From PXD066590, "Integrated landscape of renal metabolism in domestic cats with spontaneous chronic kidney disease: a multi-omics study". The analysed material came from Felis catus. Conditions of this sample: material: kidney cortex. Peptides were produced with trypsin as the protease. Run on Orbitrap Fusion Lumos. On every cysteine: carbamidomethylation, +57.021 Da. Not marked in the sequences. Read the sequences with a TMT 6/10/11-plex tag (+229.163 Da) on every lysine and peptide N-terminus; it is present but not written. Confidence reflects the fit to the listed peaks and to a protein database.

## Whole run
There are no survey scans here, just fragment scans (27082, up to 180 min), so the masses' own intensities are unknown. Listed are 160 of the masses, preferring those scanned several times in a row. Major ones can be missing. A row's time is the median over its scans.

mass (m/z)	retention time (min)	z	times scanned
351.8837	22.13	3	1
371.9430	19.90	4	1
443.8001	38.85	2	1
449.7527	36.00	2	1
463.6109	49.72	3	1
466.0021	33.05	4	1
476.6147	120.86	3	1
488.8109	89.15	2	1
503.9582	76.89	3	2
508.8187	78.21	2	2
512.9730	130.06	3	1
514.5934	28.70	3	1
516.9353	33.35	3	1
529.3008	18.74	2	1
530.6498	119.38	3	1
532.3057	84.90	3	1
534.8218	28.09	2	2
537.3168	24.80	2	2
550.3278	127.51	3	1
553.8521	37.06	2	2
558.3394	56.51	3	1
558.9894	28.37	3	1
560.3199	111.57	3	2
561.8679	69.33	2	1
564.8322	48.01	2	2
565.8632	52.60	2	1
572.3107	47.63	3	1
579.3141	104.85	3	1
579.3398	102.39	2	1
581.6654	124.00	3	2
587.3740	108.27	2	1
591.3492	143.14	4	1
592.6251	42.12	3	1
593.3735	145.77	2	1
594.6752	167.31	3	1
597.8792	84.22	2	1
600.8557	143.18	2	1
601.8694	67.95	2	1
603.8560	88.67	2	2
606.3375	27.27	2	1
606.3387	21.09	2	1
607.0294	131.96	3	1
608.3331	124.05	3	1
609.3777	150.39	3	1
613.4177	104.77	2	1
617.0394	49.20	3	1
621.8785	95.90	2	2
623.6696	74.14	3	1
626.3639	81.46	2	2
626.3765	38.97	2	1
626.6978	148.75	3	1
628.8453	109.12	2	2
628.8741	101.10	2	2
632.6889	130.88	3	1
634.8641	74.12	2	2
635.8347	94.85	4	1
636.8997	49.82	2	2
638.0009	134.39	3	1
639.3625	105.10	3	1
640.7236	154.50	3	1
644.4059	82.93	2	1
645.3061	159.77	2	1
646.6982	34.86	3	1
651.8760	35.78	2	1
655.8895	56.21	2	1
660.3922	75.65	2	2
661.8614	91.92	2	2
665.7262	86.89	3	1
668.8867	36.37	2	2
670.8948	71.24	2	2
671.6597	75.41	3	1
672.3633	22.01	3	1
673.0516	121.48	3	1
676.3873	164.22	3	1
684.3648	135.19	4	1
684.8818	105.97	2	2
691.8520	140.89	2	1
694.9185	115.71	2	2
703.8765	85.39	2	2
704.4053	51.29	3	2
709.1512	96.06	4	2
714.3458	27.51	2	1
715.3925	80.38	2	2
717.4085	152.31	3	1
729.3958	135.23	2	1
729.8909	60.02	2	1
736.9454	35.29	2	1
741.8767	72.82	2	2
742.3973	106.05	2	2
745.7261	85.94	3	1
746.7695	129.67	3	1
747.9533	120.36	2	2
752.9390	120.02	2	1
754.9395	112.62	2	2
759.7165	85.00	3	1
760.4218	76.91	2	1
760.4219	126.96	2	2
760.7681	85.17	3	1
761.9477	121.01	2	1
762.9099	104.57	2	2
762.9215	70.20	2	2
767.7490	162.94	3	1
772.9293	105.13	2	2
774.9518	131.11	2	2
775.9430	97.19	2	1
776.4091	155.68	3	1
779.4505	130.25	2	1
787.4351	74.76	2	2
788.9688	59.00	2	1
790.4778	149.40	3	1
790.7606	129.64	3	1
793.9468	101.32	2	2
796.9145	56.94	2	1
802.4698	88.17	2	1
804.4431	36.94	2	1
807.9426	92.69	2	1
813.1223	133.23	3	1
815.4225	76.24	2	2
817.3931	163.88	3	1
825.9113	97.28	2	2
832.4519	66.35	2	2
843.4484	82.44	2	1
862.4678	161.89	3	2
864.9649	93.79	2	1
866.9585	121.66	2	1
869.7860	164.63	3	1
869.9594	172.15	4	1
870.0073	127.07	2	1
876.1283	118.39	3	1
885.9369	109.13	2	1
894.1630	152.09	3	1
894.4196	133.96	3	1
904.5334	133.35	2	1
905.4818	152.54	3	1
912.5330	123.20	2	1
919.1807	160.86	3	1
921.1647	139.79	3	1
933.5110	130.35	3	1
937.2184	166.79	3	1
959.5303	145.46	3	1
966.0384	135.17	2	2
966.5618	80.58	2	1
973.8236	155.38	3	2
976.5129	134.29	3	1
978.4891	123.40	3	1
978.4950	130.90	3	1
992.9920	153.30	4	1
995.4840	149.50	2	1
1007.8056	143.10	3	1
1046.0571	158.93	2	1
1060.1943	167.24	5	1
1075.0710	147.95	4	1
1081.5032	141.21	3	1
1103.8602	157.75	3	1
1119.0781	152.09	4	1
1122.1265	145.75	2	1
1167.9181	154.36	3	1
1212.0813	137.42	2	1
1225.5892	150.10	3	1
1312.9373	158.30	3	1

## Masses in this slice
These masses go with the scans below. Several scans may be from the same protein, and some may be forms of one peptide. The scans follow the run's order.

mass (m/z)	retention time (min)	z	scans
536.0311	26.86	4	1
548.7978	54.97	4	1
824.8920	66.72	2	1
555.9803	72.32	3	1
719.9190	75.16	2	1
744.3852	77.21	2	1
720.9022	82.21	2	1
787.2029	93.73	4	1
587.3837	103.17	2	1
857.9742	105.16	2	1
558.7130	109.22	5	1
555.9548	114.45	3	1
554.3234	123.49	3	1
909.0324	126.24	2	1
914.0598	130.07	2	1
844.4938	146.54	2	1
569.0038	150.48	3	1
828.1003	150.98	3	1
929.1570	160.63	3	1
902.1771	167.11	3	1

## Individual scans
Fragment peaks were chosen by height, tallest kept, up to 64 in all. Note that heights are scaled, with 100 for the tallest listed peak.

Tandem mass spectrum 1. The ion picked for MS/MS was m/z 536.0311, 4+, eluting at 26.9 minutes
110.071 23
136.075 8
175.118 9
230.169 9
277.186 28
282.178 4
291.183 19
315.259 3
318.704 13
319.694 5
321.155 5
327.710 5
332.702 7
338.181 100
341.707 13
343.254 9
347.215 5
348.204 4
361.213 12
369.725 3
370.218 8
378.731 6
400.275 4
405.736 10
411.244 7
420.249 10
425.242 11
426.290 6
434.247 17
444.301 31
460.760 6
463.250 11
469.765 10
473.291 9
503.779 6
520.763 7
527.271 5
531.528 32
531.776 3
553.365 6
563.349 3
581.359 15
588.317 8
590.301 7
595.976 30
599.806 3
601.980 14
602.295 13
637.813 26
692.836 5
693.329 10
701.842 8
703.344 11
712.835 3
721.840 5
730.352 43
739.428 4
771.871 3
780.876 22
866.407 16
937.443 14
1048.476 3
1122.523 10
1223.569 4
Peak annotations: 110.07 is H immonium, 136.08 is Y immonium, 175.12 is y1, 230.17 is tag ion, 282.18 is b3-H2O++, 291.18 is b3++, 315.26 is a1, 321.16 is y2-NH3, 332.70 is b4-H2O++, 338.18 is y2, 341.71 is b4++, 343.25 is b1, 361.21 is b5-H2O++, 370.22 is b5++, 405.74 is y4++, 425.24 is b6-H2O++, 426.29 is b2-H2O, 434.25 is b6++, 444.30 is b2, 460.76 is b7-H2O++, 463.25 is y5++, 469.77 is b7++, 473.29 is internal-DK, 520.76 is y6++, 531.53 is p-H2O++++, 531.78 is p-NH3++++, 553.37 is a3, 563.35 is b3-H2O, 581.36 is b3, 588.32 is internal-DDK, 599.81 is b9-H2O++, 601.98 is b12+++, 602.30 is y7++, 637.81 is y8++, 692.84 is y9-H2O++, 693.33 is y9-NH3++, 701.84 is y9++, 703.34 is internal-DDKD, 721.84 is y10-NH3++, 730.35 is y10++, 739.43 is b5, 771.87 is y11-H2O++, 780.88 is y11++
Putative peptide: ITHTGQAYDDKDYR (99%)

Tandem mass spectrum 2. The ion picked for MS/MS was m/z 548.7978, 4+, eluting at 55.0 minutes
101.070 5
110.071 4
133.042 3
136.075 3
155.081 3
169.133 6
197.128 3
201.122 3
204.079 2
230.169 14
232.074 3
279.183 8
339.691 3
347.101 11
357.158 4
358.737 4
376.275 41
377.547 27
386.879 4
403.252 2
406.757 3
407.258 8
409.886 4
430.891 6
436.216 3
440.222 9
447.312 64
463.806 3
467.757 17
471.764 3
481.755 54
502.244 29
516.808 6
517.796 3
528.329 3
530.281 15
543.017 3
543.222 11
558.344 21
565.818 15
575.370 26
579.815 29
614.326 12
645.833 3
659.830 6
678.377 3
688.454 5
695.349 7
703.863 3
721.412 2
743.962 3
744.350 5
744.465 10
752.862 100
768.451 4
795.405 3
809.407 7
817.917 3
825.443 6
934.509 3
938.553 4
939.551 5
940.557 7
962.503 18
Peak annotations: 101.07 is Q immonium, 110.07 is H immonium, 133.04 is C(cam) immonium, 136.08 is Y immonium, 169.13 is internal-PV-CO, 197.13 is internal-PV, 204.08 is internal-CA-CO, 230.17 is tag ion, 232.07 is internal-CA, 339.69 is b3++, 347.10 is internal-CAD, 357.16 is internal-PVC, 376.28 is y1, 386.88 is b7+++, 440.22 is b8+++, 447.31 is y2, 481.76 is b5++, 502.24 is b10+++, 530.28 is b6++, 543.22 is internal-PVCAD, 558.34 is y3-NH3, 575.37 is y3, 579.82 is b7++, 659.83 is b8++, 678.38 is b3, 688.45 is y4, 695.35 is b9++, 744.35 is b10-NH3++, 752.86 is b10++, 809.41 is b11++, 825.44 is b4, 934.51 is a5, 962.50 is b5
Putative peptide: RYEFHPVCADLQAK (99%)

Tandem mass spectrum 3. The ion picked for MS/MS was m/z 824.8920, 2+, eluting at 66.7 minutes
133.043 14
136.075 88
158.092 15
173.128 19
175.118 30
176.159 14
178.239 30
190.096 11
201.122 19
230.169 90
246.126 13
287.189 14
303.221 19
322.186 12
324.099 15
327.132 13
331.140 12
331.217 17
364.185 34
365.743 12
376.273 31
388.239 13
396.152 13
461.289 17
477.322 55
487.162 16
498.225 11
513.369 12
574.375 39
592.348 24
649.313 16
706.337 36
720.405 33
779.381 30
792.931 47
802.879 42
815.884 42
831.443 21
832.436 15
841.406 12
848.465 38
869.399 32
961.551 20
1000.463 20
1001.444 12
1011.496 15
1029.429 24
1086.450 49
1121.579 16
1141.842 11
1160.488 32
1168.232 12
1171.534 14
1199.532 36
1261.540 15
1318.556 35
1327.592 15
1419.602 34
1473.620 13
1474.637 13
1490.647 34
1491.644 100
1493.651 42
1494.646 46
Peak annotations: 133.04 is C(cam) immonium, 136.08 is Y immonium, 158.09 is y1-NH3, 175.12 is y1, 230.17 is tag ion, 303.22 is a1, 322.19 is y2, 331.14 is internal-CGL, 331.22 is b1, 388.24 is b2, 461.29 is a3, 649.31 is b4, 706.34 is b5, 815.88 is p-H2O++, 841.41 is a6, 869.40 is b6, 1000.46 is y8, 1029.43 is b7, 1086.45 is b8, 1160.49 is y9, 1171.53 is a9, 1199.53 is b9, 1261.54 is y10, 1318.56 is y11, 1327.59 is b10
Putative peptide: TGTCGYCGLQFR (99%)

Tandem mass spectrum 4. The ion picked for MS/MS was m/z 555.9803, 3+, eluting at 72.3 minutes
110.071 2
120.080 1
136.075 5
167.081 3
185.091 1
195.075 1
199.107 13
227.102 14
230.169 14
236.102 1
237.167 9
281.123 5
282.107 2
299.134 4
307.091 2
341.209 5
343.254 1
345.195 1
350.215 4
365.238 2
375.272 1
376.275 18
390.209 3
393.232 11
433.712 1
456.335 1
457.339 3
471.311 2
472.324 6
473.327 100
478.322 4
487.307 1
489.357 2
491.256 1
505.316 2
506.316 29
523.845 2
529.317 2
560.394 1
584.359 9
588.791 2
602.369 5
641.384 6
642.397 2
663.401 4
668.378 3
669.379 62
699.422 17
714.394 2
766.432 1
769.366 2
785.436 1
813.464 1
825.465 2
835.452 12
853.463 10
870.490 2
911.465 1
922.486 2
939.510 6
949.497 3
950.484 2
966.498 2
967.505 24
Peak annotations: 136.08 is Y immonium, 167.08 is internal-PS-H2O, 185.09 is internal-PS, 199.11 is internal-PE-CO, 227.10 is internal-PE, 230.17 is tag ion, 237.17 is y2++, 281.12 is internal-PSN-H2O, 299.13 is internal-PSN, 341.21 is y4-H2O++, 350.22 is y4++, 365.24 is a1, 376.28 is y1, 393.23 is b1, 473.33 is y2, 478.32 is a2, 506.32 is b2, 584.36 is y3-H2O, 602.37 is y3, 641.38 is a3, 669.38 is b3, 699.42 is y4, 766.43 is b4, 813.46 is y5, 825.47 is a5, 835.45 is b5-H2O, 853.46 is b5, 939.51 is a6, 949.50 is b6-H2O, 950.48 is b6-NH3, 967.51 is b6
Putative peptide: YLYPSNPEPK (99%)

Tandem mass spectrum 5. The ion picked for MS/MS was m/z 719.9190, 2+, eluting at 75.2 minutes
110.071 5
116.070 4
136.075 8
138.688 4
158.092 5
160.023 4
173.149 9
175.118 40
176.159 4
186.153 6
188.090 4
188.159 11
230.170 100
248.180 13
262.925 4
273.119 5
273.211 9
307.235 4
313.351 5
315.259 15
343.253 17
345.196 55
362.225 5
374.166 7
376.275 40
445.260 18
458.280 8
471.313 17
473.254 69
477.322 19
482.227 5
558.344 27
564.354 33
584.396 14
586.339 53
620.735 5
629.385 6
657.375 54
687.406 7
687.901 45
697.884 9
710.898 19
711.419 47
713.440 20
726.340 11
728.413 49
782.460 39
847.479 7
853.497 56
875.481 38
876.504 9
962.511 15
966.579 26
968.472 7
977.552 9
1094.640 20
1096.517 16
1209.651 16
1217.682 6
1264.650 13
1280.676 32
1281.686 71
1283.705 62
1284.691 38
Peak annotations: 230.17 is tag ion, 345.20 is b1, 376.28 is y1, 445.26 is a2, 473.25 is b2, 477.32 is y2, 558.34 is a3, 564.35 is y3, 586.34 is b3, 629.39 is a4, 657.38 is b4, 711.42 is y4, 728.41 is b5, 782.46 is y5, 853.50 is y6, 875.48 is b6, 962.51 is b7, 966.58 is y7, 1094.64 is y8
Putative peptide: DQIAAFSTK (99%)

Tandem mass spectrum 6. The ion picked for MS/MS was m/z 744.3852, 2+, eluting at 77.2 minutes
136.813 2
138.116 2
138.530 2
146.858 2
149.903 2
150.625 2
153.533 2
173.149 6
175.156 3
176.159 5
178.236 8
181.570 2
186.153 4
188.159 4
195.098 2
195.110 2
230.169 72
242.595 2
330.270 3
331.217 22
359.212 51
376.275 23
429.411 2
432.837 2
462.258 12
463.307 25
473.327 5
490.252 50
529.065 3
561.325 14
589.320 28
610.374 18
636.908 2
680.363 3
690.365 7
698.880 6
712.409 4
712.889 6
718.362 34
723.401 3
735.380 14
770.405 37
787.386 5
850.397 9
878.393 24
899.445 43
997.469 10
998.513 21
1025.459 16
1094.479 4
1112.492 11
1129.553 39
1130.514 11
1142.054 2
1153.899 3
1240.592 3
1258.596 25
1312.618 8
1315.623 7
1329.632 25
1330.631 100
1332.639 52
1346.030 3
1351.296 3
Peak annotations: 230.17 is tag ion, 331.22 is a1, 359.21 is b1, 376.28 is y1, 462.26 is a2, 463.31 is y2, 490.25 is b2, 561.33 is a3, 589.32 is b3, 610.37 is y3, 690.37 is a4, 718.36 is b4, 735.38 is p-H2O++, 770.41 is y4, 850.40 is a5, 878.39 is b5, 899.45 is y5, 997.47 is a6, 998.51 is y6, 1025.46 is b6, 1094.48 is b7-H2O, 1112.49 is b7, 1129.55 is y7
Putative peptide: EMVECFSK (99%)

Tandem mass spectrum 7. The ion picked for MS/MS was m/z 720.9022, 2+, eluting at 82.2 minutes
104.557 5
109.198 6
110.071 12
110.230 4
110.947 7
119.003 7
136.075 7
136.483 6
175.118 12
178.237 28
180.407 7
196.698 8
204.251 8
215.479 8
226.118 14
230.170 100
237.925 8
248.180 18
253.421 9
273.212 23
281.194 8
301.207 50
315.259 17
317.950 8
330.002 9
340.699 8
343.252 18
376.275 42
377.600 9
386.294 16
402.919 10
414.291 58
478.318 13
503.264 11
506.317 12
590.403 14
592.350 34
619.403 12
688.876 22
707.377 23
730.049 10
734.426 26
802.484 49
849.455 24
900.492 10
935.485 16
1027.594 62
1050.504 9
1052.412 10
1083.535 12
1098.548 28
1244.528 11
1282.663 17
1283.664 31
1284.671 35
Peak annotations: 136.08 is Y immonium, 230.17 is tag ion, 315.26 is a1, 343.25 is b1, 376.28 is y1, 478.32 is a2, 506.32 is b2, 592.35 is y3, 619.40 is b3, 707.38 is y4, 734.43 is b4, 849.46 is b5, 935.49 is y6, 1098.55 is y7
Putative peptide: LYLDDSEK (99%)

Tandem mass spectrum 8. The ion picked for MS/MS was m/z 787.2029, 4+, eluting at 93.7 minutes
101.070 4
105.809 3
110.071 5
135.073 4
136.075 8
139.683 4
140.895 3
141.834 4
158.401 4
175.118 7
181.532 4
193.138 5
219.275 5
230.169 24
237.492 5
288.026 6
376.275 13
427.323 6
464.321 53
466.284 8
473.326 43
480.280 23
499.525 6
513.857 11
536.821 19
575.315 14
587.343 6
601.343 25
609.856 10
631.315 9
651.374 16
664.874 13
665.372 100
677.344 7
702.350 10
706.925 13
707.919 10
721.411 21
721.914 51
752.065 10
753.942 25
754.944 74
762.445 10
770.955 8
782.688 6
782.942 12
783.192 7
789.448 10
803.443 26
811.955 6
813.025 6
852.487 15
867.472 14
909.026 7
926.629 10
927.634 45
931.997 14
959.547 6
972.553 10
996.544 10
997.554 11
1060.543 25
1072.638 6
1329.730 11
Peak annotations: 101.07 is Q immonium, 136.08 is Y immonium, 230.17 is tag ion, 376.28 is y1, 464.32 is y4++, 473.33 is y2, 480.28 is b4++, 513.86 is y5++, 536.82 is b5++, 601.34 is b6++, 665.37 is b7++, 706.93 is y8++, 721.91 is b8++, 762.45 is y9-NH3++, 770.96 is y9++, 782.94 is p-NH3++++, 783.19 is p-NH3++++ iso1, 803.44 is b9++, 852.49 is y10++, 867.47 is b10++, 909.03 is y11++, 927.63 is y4, 932.00 is b11++, 959.55 is b4, 1060.54 is b13++, 1072.64 is b5, 1329.73 is b7
Putative peptide: KNEELEQLYQEQEVPKPK (99%)

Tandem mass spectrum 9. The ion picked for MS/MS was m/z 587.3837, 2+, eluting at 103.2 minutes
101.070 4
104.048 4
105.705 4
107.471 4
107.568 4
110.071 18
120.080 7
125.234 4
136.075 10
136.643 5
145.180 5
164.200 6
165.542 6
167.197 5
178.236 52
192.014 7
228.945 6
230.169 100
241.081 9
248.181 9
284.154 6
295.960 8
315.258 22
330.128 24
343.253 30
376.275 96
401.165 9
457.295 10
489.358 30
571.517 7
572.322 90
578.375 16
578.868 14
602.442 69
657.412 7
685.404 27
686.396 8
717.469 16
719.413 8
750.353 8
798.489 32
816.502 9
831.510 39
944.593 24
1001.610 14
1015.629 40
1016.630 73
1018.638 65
Peak annotations: 230.17 is tag ion, 376.28 is y1, 457.30 is b3, 489.36 is y2, 572.32 is b4, 578.38 is p-H2O++, 578.87 is p-NH3++, 602.44 is y3, 657.41 is a5, 685.40 is b5, 717.47 is y4, 798.49 is b6
Putative peptide: GGLDIIK (80%)

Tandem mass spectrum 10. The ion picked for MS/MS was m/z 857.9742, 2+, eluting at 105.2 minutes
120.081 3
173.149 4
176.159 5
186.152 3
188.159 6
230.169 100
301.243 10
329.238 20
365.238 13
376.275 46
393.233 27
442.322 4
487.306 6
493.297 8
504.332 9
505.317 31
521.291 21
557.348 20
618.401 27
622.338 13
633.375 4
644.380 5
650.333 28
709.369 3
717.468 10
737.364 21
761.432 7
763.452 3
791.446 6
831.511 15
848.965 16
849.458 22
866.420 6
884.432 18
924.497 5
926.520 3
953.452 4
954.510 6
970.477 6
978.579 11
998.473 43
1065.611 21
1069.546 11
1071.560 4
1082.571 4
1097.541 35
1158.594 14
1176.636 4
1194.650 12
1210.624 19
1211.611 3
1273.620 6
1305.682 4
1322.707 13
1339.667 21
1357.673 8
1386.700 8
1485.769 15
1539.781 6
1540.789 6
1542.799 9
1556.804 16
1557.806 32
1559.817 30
Peak annotations: 120.08 is F immonium, 230.17 is tag ion, 365.24 is a1, 376.28 is y1, 393.23 is b1, 487.31 is y2-H2O, 493.30 is a2, 505.32 is y2, 521.29 is b2, 618.40 is y3, 622.34 is a3, 650.33 is b3, 709.37 is a4, 717.47 is y4, 737.36 is b4, 831.51 is y5, 848.97 is p-H2O++, 849.46 is p-NH3++, 866.42 is b5-H2O, 884.43 is b5, 970.48 is a6, 978.58 is y6, 998.47 is b6, 1065.61 is y7, 1069.55 is a7, 1097.54 is b7, 1176.64 is y8-H2O, 1194.65 is y8, 1210.62 is b8, 1305.68 is y9-NH3, 1322.71 is y9, 1339.67 is b9
Putative peptide: YQESFNVIEK (99%)

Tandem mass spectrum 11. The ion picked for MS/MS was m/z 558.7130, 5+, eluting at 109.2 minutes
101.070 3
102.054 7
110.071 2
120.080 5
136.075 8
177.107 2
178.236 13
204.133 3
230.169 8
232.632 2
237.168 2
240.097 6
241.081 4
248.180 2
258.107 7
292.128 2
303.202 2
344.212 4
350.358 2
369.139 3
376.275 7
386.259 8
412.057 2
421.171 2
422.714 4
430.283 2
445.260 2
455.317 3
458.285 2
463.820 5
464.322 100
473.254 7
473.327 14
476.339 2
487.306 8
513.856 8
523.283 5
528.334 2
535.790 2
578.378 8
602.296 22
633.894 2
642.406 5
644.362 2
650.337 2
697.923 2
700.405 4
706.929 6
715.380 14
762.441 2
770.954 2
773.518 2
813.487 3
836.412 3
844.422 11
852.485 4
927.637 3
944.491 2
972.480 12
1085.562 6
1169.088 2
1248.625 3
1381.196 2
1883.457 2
Peak annotations: 101.07 is Q immonium, 102.05 is E immonium, 136.08 is Y immonium, 230.17 is tag ion, 237.17 is y2++, 240.10 is internal-EQ-H2O, 258.11 is internal-EQ, 292.13 is internal-YQ, 344.21 is b1, 376.28 is y1, 421.17 is internal-YQE, 445.26 is a2, 455.32 is y2-H2O, 464.32 is y4++, 473.25 is b2, 473.33 is y2, 513.86 is y5++, 578.38 is y6++, 602.30 is b3, 633.89 is y7-NH3++, 642.41 is y7++, 697.92 is y8-H2O++, 706.93 is y8++, 715.38 is b4, 762.44 is y9-NH3++, 770.95 is y9++, 844.42 is b5, 852.49 is y10++, 927.64 is y4, 944.49 is a6, 972.48 is b6, 1085.56 is b7, 1248.63 is b8
Putative peptide: NEELEQLYQEQEVPKPK as its M+1 isotope (99%)

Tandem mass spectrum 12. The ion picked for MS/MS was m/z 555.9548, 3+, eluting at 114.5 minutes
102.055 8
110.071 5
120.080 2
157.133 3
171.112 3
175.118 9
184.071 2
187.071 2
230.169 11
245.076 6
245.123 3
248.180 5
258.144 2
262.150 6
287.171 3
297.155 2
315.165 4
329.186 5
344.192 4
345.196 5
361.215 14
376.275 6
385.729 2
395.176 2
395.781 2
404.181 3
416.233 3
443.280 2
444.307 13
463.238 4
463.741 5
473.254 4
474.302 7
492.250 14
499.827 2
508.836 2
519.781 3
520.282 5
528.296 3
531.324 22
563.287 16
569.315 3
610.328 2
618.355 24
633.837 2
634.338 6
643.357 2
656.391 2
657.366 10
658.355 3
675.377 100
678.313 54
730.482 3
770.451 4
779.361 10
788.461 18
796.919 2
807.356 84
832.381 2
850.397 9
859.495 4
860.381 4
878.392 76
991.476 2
Peak annotations: 102.06 is E immonium, 171.11 is internal-LG, 175.12 is y1, 187.07 is internal-AD, 230.17 is tag ion, 245.08 is internal-DE, 245.12 is y2-NH3, 258.14 is internal-LGS, 262.15 is y2, 315.17 is internal-LGSG, 329.19 is y7-H2O++, 344.19 is y3-NH3, 385.73 is y8-H2O++, 474.30 is y4, 492.25 is b2, 531.32 is y5, 563.29 is b3, 618.36 is y6, 657.37 is y7-H2O, 658.36 is y7-NH3, 675.38 is y7, 678.31 is b4, 770.45 is y8-H2O, 779.36 is a5, 788.46 is y8, 807.36 is b5, 850.40 is a6, 859.50 is y9, 860.38 is b6-H2O, 878.39 is b6, 991.48 is b7
Putative peptide: MMADEALGSGLVSR (99%)

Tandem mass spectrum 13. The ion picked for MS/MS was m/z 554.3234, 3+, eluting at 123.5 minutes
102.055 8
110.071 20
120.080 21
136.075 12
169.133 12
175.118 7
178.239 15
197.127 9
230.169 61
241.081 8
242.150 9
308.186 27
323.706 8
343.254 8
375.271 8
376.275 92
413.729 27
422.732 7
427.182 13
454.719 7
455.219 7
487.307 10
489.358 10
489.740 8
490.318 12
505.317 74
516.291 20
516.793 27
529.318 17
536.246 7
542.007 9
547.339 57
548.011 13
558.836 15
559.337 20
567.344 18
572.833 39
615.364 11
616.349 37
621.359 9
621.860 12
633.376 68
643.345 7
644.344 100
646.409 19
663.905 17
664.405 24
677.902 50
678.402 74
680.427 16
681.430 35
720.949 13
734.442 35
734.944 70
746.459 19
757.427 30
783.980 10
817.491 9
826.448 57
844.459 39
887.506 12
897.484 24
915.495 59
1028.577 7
Peak annotations: 102.06 is E immonium, 230.17 is tag ion, 242.15 is internal-LQ, 308.19 is y3-H2O++, 343.25 is b1, 376.28 is y1, 487.31 is y2-H2O, 505.32 is y2, 529.32 is b3, 615.36 is y3-H2O, 616.35 is y3-NH3, 633.38 is y3, 644.34 is b4, 746.46 is y4, 757.43 is b5, 817.49 is y5, 826.45 is b6-H2O, 844.46 is b6, 887.51 is y6-NH3, 897.48 is b7-H2O, 915.50 is b7, 1028.58 is b8
Putative peptide: LADDLSALQEK (99%)

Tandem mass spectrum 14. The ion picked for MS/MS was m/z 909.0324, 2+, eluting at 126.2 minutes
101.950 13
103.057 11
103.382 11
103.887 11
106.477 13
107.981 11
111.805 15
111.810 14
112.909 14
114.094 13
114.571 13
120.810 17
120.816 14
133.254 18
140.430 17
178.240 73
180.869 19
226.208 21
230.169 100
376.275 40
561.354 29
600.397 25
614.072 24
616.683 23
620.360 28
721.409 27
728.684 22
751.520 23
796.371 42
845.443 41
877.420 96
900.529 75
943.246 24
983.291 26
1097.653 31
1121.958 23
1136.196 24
Peak annotations: 230.17 is tag ion, 376.28 is y1, 561.35 is y3, 620.36 is b4, 721.41 is b5, 900.53 is y6
Putative peptide: SVFGTPVPELANK (90%)

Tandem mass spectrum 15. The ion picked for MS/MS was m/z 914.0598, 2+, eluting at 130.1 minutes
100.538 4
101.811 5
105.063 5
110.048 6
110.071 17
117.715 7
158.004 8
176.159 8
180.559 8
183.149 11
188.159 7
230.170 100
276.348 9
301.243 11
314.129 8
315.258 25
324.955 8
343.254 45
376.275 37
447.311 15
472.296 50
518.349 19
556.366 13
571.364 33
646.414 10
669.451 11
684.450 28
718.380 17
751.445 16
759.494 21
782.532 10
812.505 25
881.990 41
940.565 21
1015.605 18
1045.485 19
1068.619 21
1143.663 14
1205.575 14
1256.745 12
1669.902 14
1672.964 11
Peak annotations: 230.17 is tag ion, 315.26 is a1, 343.25 is b1, 376.28 is y1, 447.31 is y2, 472.30 is b2, 518.35 is y3, 571.36 is b3, 646.41 is y4, 684.45 is b4, 759.49 is y5, 812.51 is b5, 940.57 is b6, 1015.61 is y7, 1068.62 is b7, 1143.66 is y8, 1256.75 is y9
Putative peptide: LEVLQQQLQAAK (99%)
Further peaks fit a co-eluting peptide: IVNLLPDDAVNSATR (2+, m/z 914.01): 556.37 is b3, 669.45 is b4, 718.38 is y7, 782.53 is b5, 1045.49 is y10

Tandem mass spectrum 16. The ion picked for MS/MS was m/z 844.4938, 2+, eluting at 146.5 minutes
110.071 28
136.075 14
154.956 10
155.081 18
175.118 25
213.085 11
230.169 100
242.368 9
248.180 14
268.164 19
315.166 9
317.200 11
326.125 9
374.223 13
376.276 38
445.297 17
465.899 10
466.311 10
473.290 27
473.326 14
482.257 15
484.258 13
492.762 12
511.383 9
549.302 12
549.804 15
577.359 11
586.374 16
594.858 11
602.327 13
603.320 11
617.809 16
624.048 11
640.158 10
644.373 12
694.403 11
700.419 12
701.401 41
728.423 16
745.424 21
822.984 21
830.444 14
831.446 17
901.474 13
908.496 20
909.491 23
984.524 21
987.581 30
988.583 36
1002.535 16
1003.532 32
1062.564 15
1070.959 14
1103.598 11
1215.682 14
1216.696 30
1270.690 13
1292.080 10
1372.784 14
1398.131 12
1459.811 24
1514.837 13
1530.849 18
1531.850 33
Peak annotations: 175.12 is y1, 230.17 is tag ion, 317.20 is b1, 374.22 is b2, 445.30 is a3, 473.29 is b3, 586.37 is b4, 701.40 is b5, 830.44 is b6, 901.47 is b7, 984.52 is b8-H2O, 987.58 is y9, 988.58 is y9 iso1, 1002.54 is b8, 1215.68 is y11
Putative peptide: SGVLDEATIATILR (99%)

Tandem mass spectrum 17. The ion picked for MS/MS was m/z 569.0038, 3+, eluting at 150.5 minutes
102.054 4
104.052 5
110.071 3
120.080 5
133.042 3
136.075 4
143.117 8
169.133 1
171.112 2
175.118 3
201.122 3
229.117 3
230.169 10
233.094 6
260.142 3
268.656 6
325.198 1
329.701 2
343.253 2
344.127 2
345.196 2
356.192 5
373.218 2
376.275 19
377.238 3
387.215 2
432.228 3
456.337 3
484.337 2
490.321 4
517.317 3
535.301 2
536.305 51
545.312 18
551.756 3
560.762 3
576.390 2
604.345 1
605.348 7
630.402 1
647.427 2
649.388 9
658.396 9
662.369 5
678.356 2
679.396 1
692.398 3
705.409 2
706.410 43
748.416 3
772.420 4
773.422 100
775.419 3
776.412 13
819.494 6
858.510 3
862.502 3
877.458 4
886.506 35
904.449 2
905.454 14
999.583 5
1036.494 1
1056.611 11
Peak annotations: 133.04 is C(cam) immonium, 143.12 is internal-IG-CO, 171.11 is internal-IG, 201.12 is internal-SL, 229.12 is internal-ID, 230.17 is tag ion, 260.14 is y2-NH3++, 268.66 is y2++, 325.20 is y3++, 345.20 is b1, 376.28 is y1, 432.23 is b2, 517.32 is a3, 536.31 is y2, 545.31 is b3, 630.40 is a4, 649.39 is y3, 658.40 is b4, 706.41 is y4, 773.42 is b5, 819.49 is y5, 858.51 is a6, 886.51 is b6, 999.58 is b7, 1056.61 is b8
Putative peptide: DSLIDIIGICK (99%)

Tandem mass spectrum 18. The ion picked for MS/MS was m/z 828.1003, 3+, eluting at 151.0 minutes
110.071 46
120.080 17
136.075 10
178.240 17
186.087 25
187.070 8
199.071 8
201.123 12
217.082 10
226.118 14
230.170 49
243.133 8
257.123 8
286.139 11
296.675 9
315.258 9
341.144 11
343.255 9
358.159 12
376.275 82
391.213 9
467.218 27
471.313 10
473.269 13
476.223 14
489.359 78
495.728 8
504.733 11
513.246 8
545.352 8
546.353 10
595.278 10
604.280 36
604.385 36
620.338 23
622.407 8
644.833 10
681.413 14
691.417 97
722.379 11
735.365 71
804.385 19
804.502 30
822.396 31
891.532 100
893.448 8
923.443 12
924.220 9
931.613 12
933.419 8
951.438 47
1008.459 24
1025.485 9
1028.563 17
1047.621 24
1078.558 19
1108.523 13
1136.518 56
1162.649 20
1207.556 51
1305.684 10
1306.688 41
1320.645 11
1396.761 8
Peak annotations: 120.08 is F immonium, 186.09 is internal-GQ, 187.07 is internal-EG, 199.07 is internal-SE-H2O, 201.12 is internal-SI, 217.08 is internal-SE, 230.17 is tag ion, 257.12 is internal-GQA, 286.14 is internal-LDG, 376.28 is y1, 473.27 is b2, 489.36 is y2, 604.39 is y3, 620.34 is b3, 691.42 is y4, 735.37 is b4, 804.39 is b5-H2O, 804.50 is y5, 822.40 is b5, 891.53 is y6, 923.44 is a6, 951.44 is b6, 1008.46 is b7, 1047.62 is y8, 1108.52 is a8, 1136.52 is b8, 1162.65 is y9, 1207.56 is b9, 1320.65 is b10
Putative peptide: GWFDSEGQALDGVSISDLK (99%)
Further peaks fit a co-eluting peptide: APPSVFAEVPQAQPVLVFK (3+, m/z 828.15): 622.41 is y3, 681.41 is b5, 931.61 is y6, 1028.56 is b8

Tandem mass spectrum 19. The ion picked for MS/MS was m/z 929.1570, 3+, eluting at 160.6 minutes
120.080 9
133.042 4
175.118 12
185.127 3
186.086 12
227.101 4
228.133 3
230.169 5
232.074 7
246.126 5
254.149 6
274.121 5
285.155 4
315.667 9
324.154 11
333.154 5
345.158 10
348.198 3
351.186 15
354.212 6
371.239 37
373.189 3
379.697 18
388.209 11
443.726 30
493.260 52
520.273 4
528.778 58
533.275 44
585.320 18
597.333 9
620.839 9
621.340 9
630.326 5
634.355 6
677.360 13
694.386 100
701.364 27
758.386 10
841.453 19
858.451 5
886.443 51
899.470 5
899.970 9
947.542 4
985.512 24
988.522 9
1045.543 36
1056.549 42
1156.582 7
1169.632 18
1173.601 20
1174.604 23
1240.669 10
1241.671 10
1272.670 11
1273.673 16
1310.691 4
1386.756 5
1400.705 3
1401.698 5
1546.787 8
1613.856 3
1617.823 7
Peak annotations: 120.08 is F immonium, 133.04 is C(cam) immonium, 175.12 is y1, 185.13 is internal-AI, 186.09 is internal-GQ, 227.10 is internal-PE, 228.13 is internal-QV, 230.17 is tag ion, 232.07 is internal-AC, 246.13 is internal-CL-CO, 274.12 is internal-CL, 285.16 is internal-GQV, 324.15 is internal-PPE, 333.15 is internal-QGF, 345.16 is internal-IAC, 354.21 is y3-NH3, 371.24 is y3, 373.19 is internal-CLV, 520.27 is internal-PPEPV, 533.28 is b3, 597.33 is y5, 630.33 is b4, 677.36 is y6-NH3, 694.39 is y6, 701.36 is b5, 758.39 is b6, 841.45 is y7, 858.45 is a7, 886.44 is b7, 985.51 is b8, 988.52 is y8, 1045.54 is y9, 1056.55 is b9, 1156.58 is y10-NH3, 1169.63 is b10, 1173.60 is y10, 1174.60 is y10 iso1, 1240.67 is b11, 1241.67 is b11 iso1, 1272.67 is y11, 1273.67 is y11 iso1, 1400.71 is b12, 1401.70 is b12 iso1
Putative peptide: TSDPAGQVAIACLVQGFFPPEPVR (99%)

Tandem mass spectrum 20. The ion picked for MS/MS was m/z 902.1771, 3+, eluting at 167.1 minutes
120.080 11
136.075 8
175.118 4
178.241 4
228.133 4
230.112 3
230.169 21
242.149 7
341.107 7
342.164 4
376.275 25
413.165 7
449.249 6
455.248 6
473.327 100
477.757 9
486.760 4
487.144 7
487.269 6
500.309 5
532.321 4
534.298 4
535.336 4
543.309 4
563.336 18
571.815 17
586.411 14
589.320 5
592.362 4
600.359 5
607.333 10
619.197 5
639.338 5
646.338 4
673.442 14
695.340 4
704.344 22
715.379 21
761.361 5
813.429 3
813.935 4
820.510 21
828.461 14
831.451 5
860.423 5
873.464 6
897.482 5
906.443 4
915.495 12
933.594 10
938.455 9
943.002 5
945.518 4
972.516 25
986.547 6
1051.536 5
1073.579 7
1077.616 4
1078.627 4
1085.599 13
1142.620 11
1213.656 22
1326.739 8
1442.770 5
Peak annotations: 120.08 is F immonium, 228.13 is internal-GLG, 230.11 is internal-TQ, 230.17 is tag ion, 242.15 is internal-QL, 376.28 is y1, 473.33 is y2, 487.27 is b3, 586.41 is y3, 600.36 is b4, 673.44 is y4, 715.38 is b5, 820.51 is y5, 828.46 is b6, 897.48 is b7-H2O, 915.50 is b7, 933.59 is y6, 972.52 is b8, 1085.60 is b9, 1142.62 is b10, 1213.66 is b11, 1326.74 is b12
Putative peptide: EGALDLSGLGAIDTTQLFSLPK (99%)

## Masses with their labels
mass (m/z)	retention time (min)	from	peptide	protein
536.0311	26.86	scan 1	ITHTGQAYDDKDYR	NDUFS6
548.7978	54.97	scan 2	RYEFHPVCADLQAK	CHCHD3
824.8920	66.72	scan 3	TGTCGYCGLQFR	NDUFS6
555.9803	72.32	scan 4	YLYPSNPEPK	MT-ATP8
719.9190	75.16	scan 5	DQIAAFSTK	CA4
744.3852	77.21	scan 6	EMVECFSK	ECH1
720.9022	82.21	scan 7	LYLDDSEK	RANBP2
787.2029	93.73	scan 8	KNEELEQLYQEQEVPKPK	PNPO
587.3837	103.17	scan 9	GGLDIIK (uncertain)	GLRX3, if the peptide is right
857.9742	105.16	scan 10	YQESFNVIEK	ECH1
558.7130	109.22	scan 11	NEELEQLYQEQEVPKPK as its M+1 isotope	PNPO
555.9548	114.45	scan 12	MMADEALGSGLVSR	ECH1
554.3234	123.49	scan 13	LADDLSALQEK	NUMA1
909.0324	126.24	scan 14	SVFGTPVPELANK	RANBP2
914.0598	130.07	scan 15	LEVLQQQLQAAK	NUMA1
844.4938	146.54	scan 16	SGVLDEATIATILR	OXSR1
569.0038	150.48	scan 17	DSLIDIIGICK	RPA1
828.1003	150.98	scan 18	GWFDSEGQALDGVSISDLK	RPA1
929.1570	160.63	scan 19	TSDPAGQVAIACLVQGFFPPEPVR	IgA constant region (A0A291NGR8)
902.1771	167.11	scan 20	EGALDLSGLGAIDTTQLFSLPK	PCK2

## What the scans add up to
- Scans 1 and 3: 2 peptides of NADH dehydrogenase [ubiquinone] iron-sulfur protein 6, mitochondrial (NDUFS6, A0ABI7VNU6). These scans cover residues 39-52 and 109-120 of its 125 residues.
- Scans 6, 10 and 12: 3 peptides of Enoyl-CoA hydratase 1 (ECH1, A0ABI8AAK7). These scans cover residues 80-87, 141-150 and 224-237 of its 320 residues.
- Scans 7 and 14: 2 peptides of RAN binding protein 2 (RANBP2, A0ABI7W1R7). These scans cover residues 1136-1148 and 2538-2545 of its 3069 residues.
- Scans 8 and 11: 2 peptides of pyridoxal 5'-phosphate synthase (PNPO, A0ABI8AJ43). These scans cover residues 186-203 of its 260 residues.
- Scans 13 and 15: 2 peptides of Nuclear mitotic apparatus protein 1 N-terminal hook domain-containing protein (NUMA1, A0ABI8A9V2). These scans cover residues 616-627 and 897-907 of its 2124 residues.
- Scans 17 and 18: 2 peptides of Replication protein A subunit (RPA1, A0ABI8AJ31). These scans cover residues 315-325 and 414-432 of its 657 residues.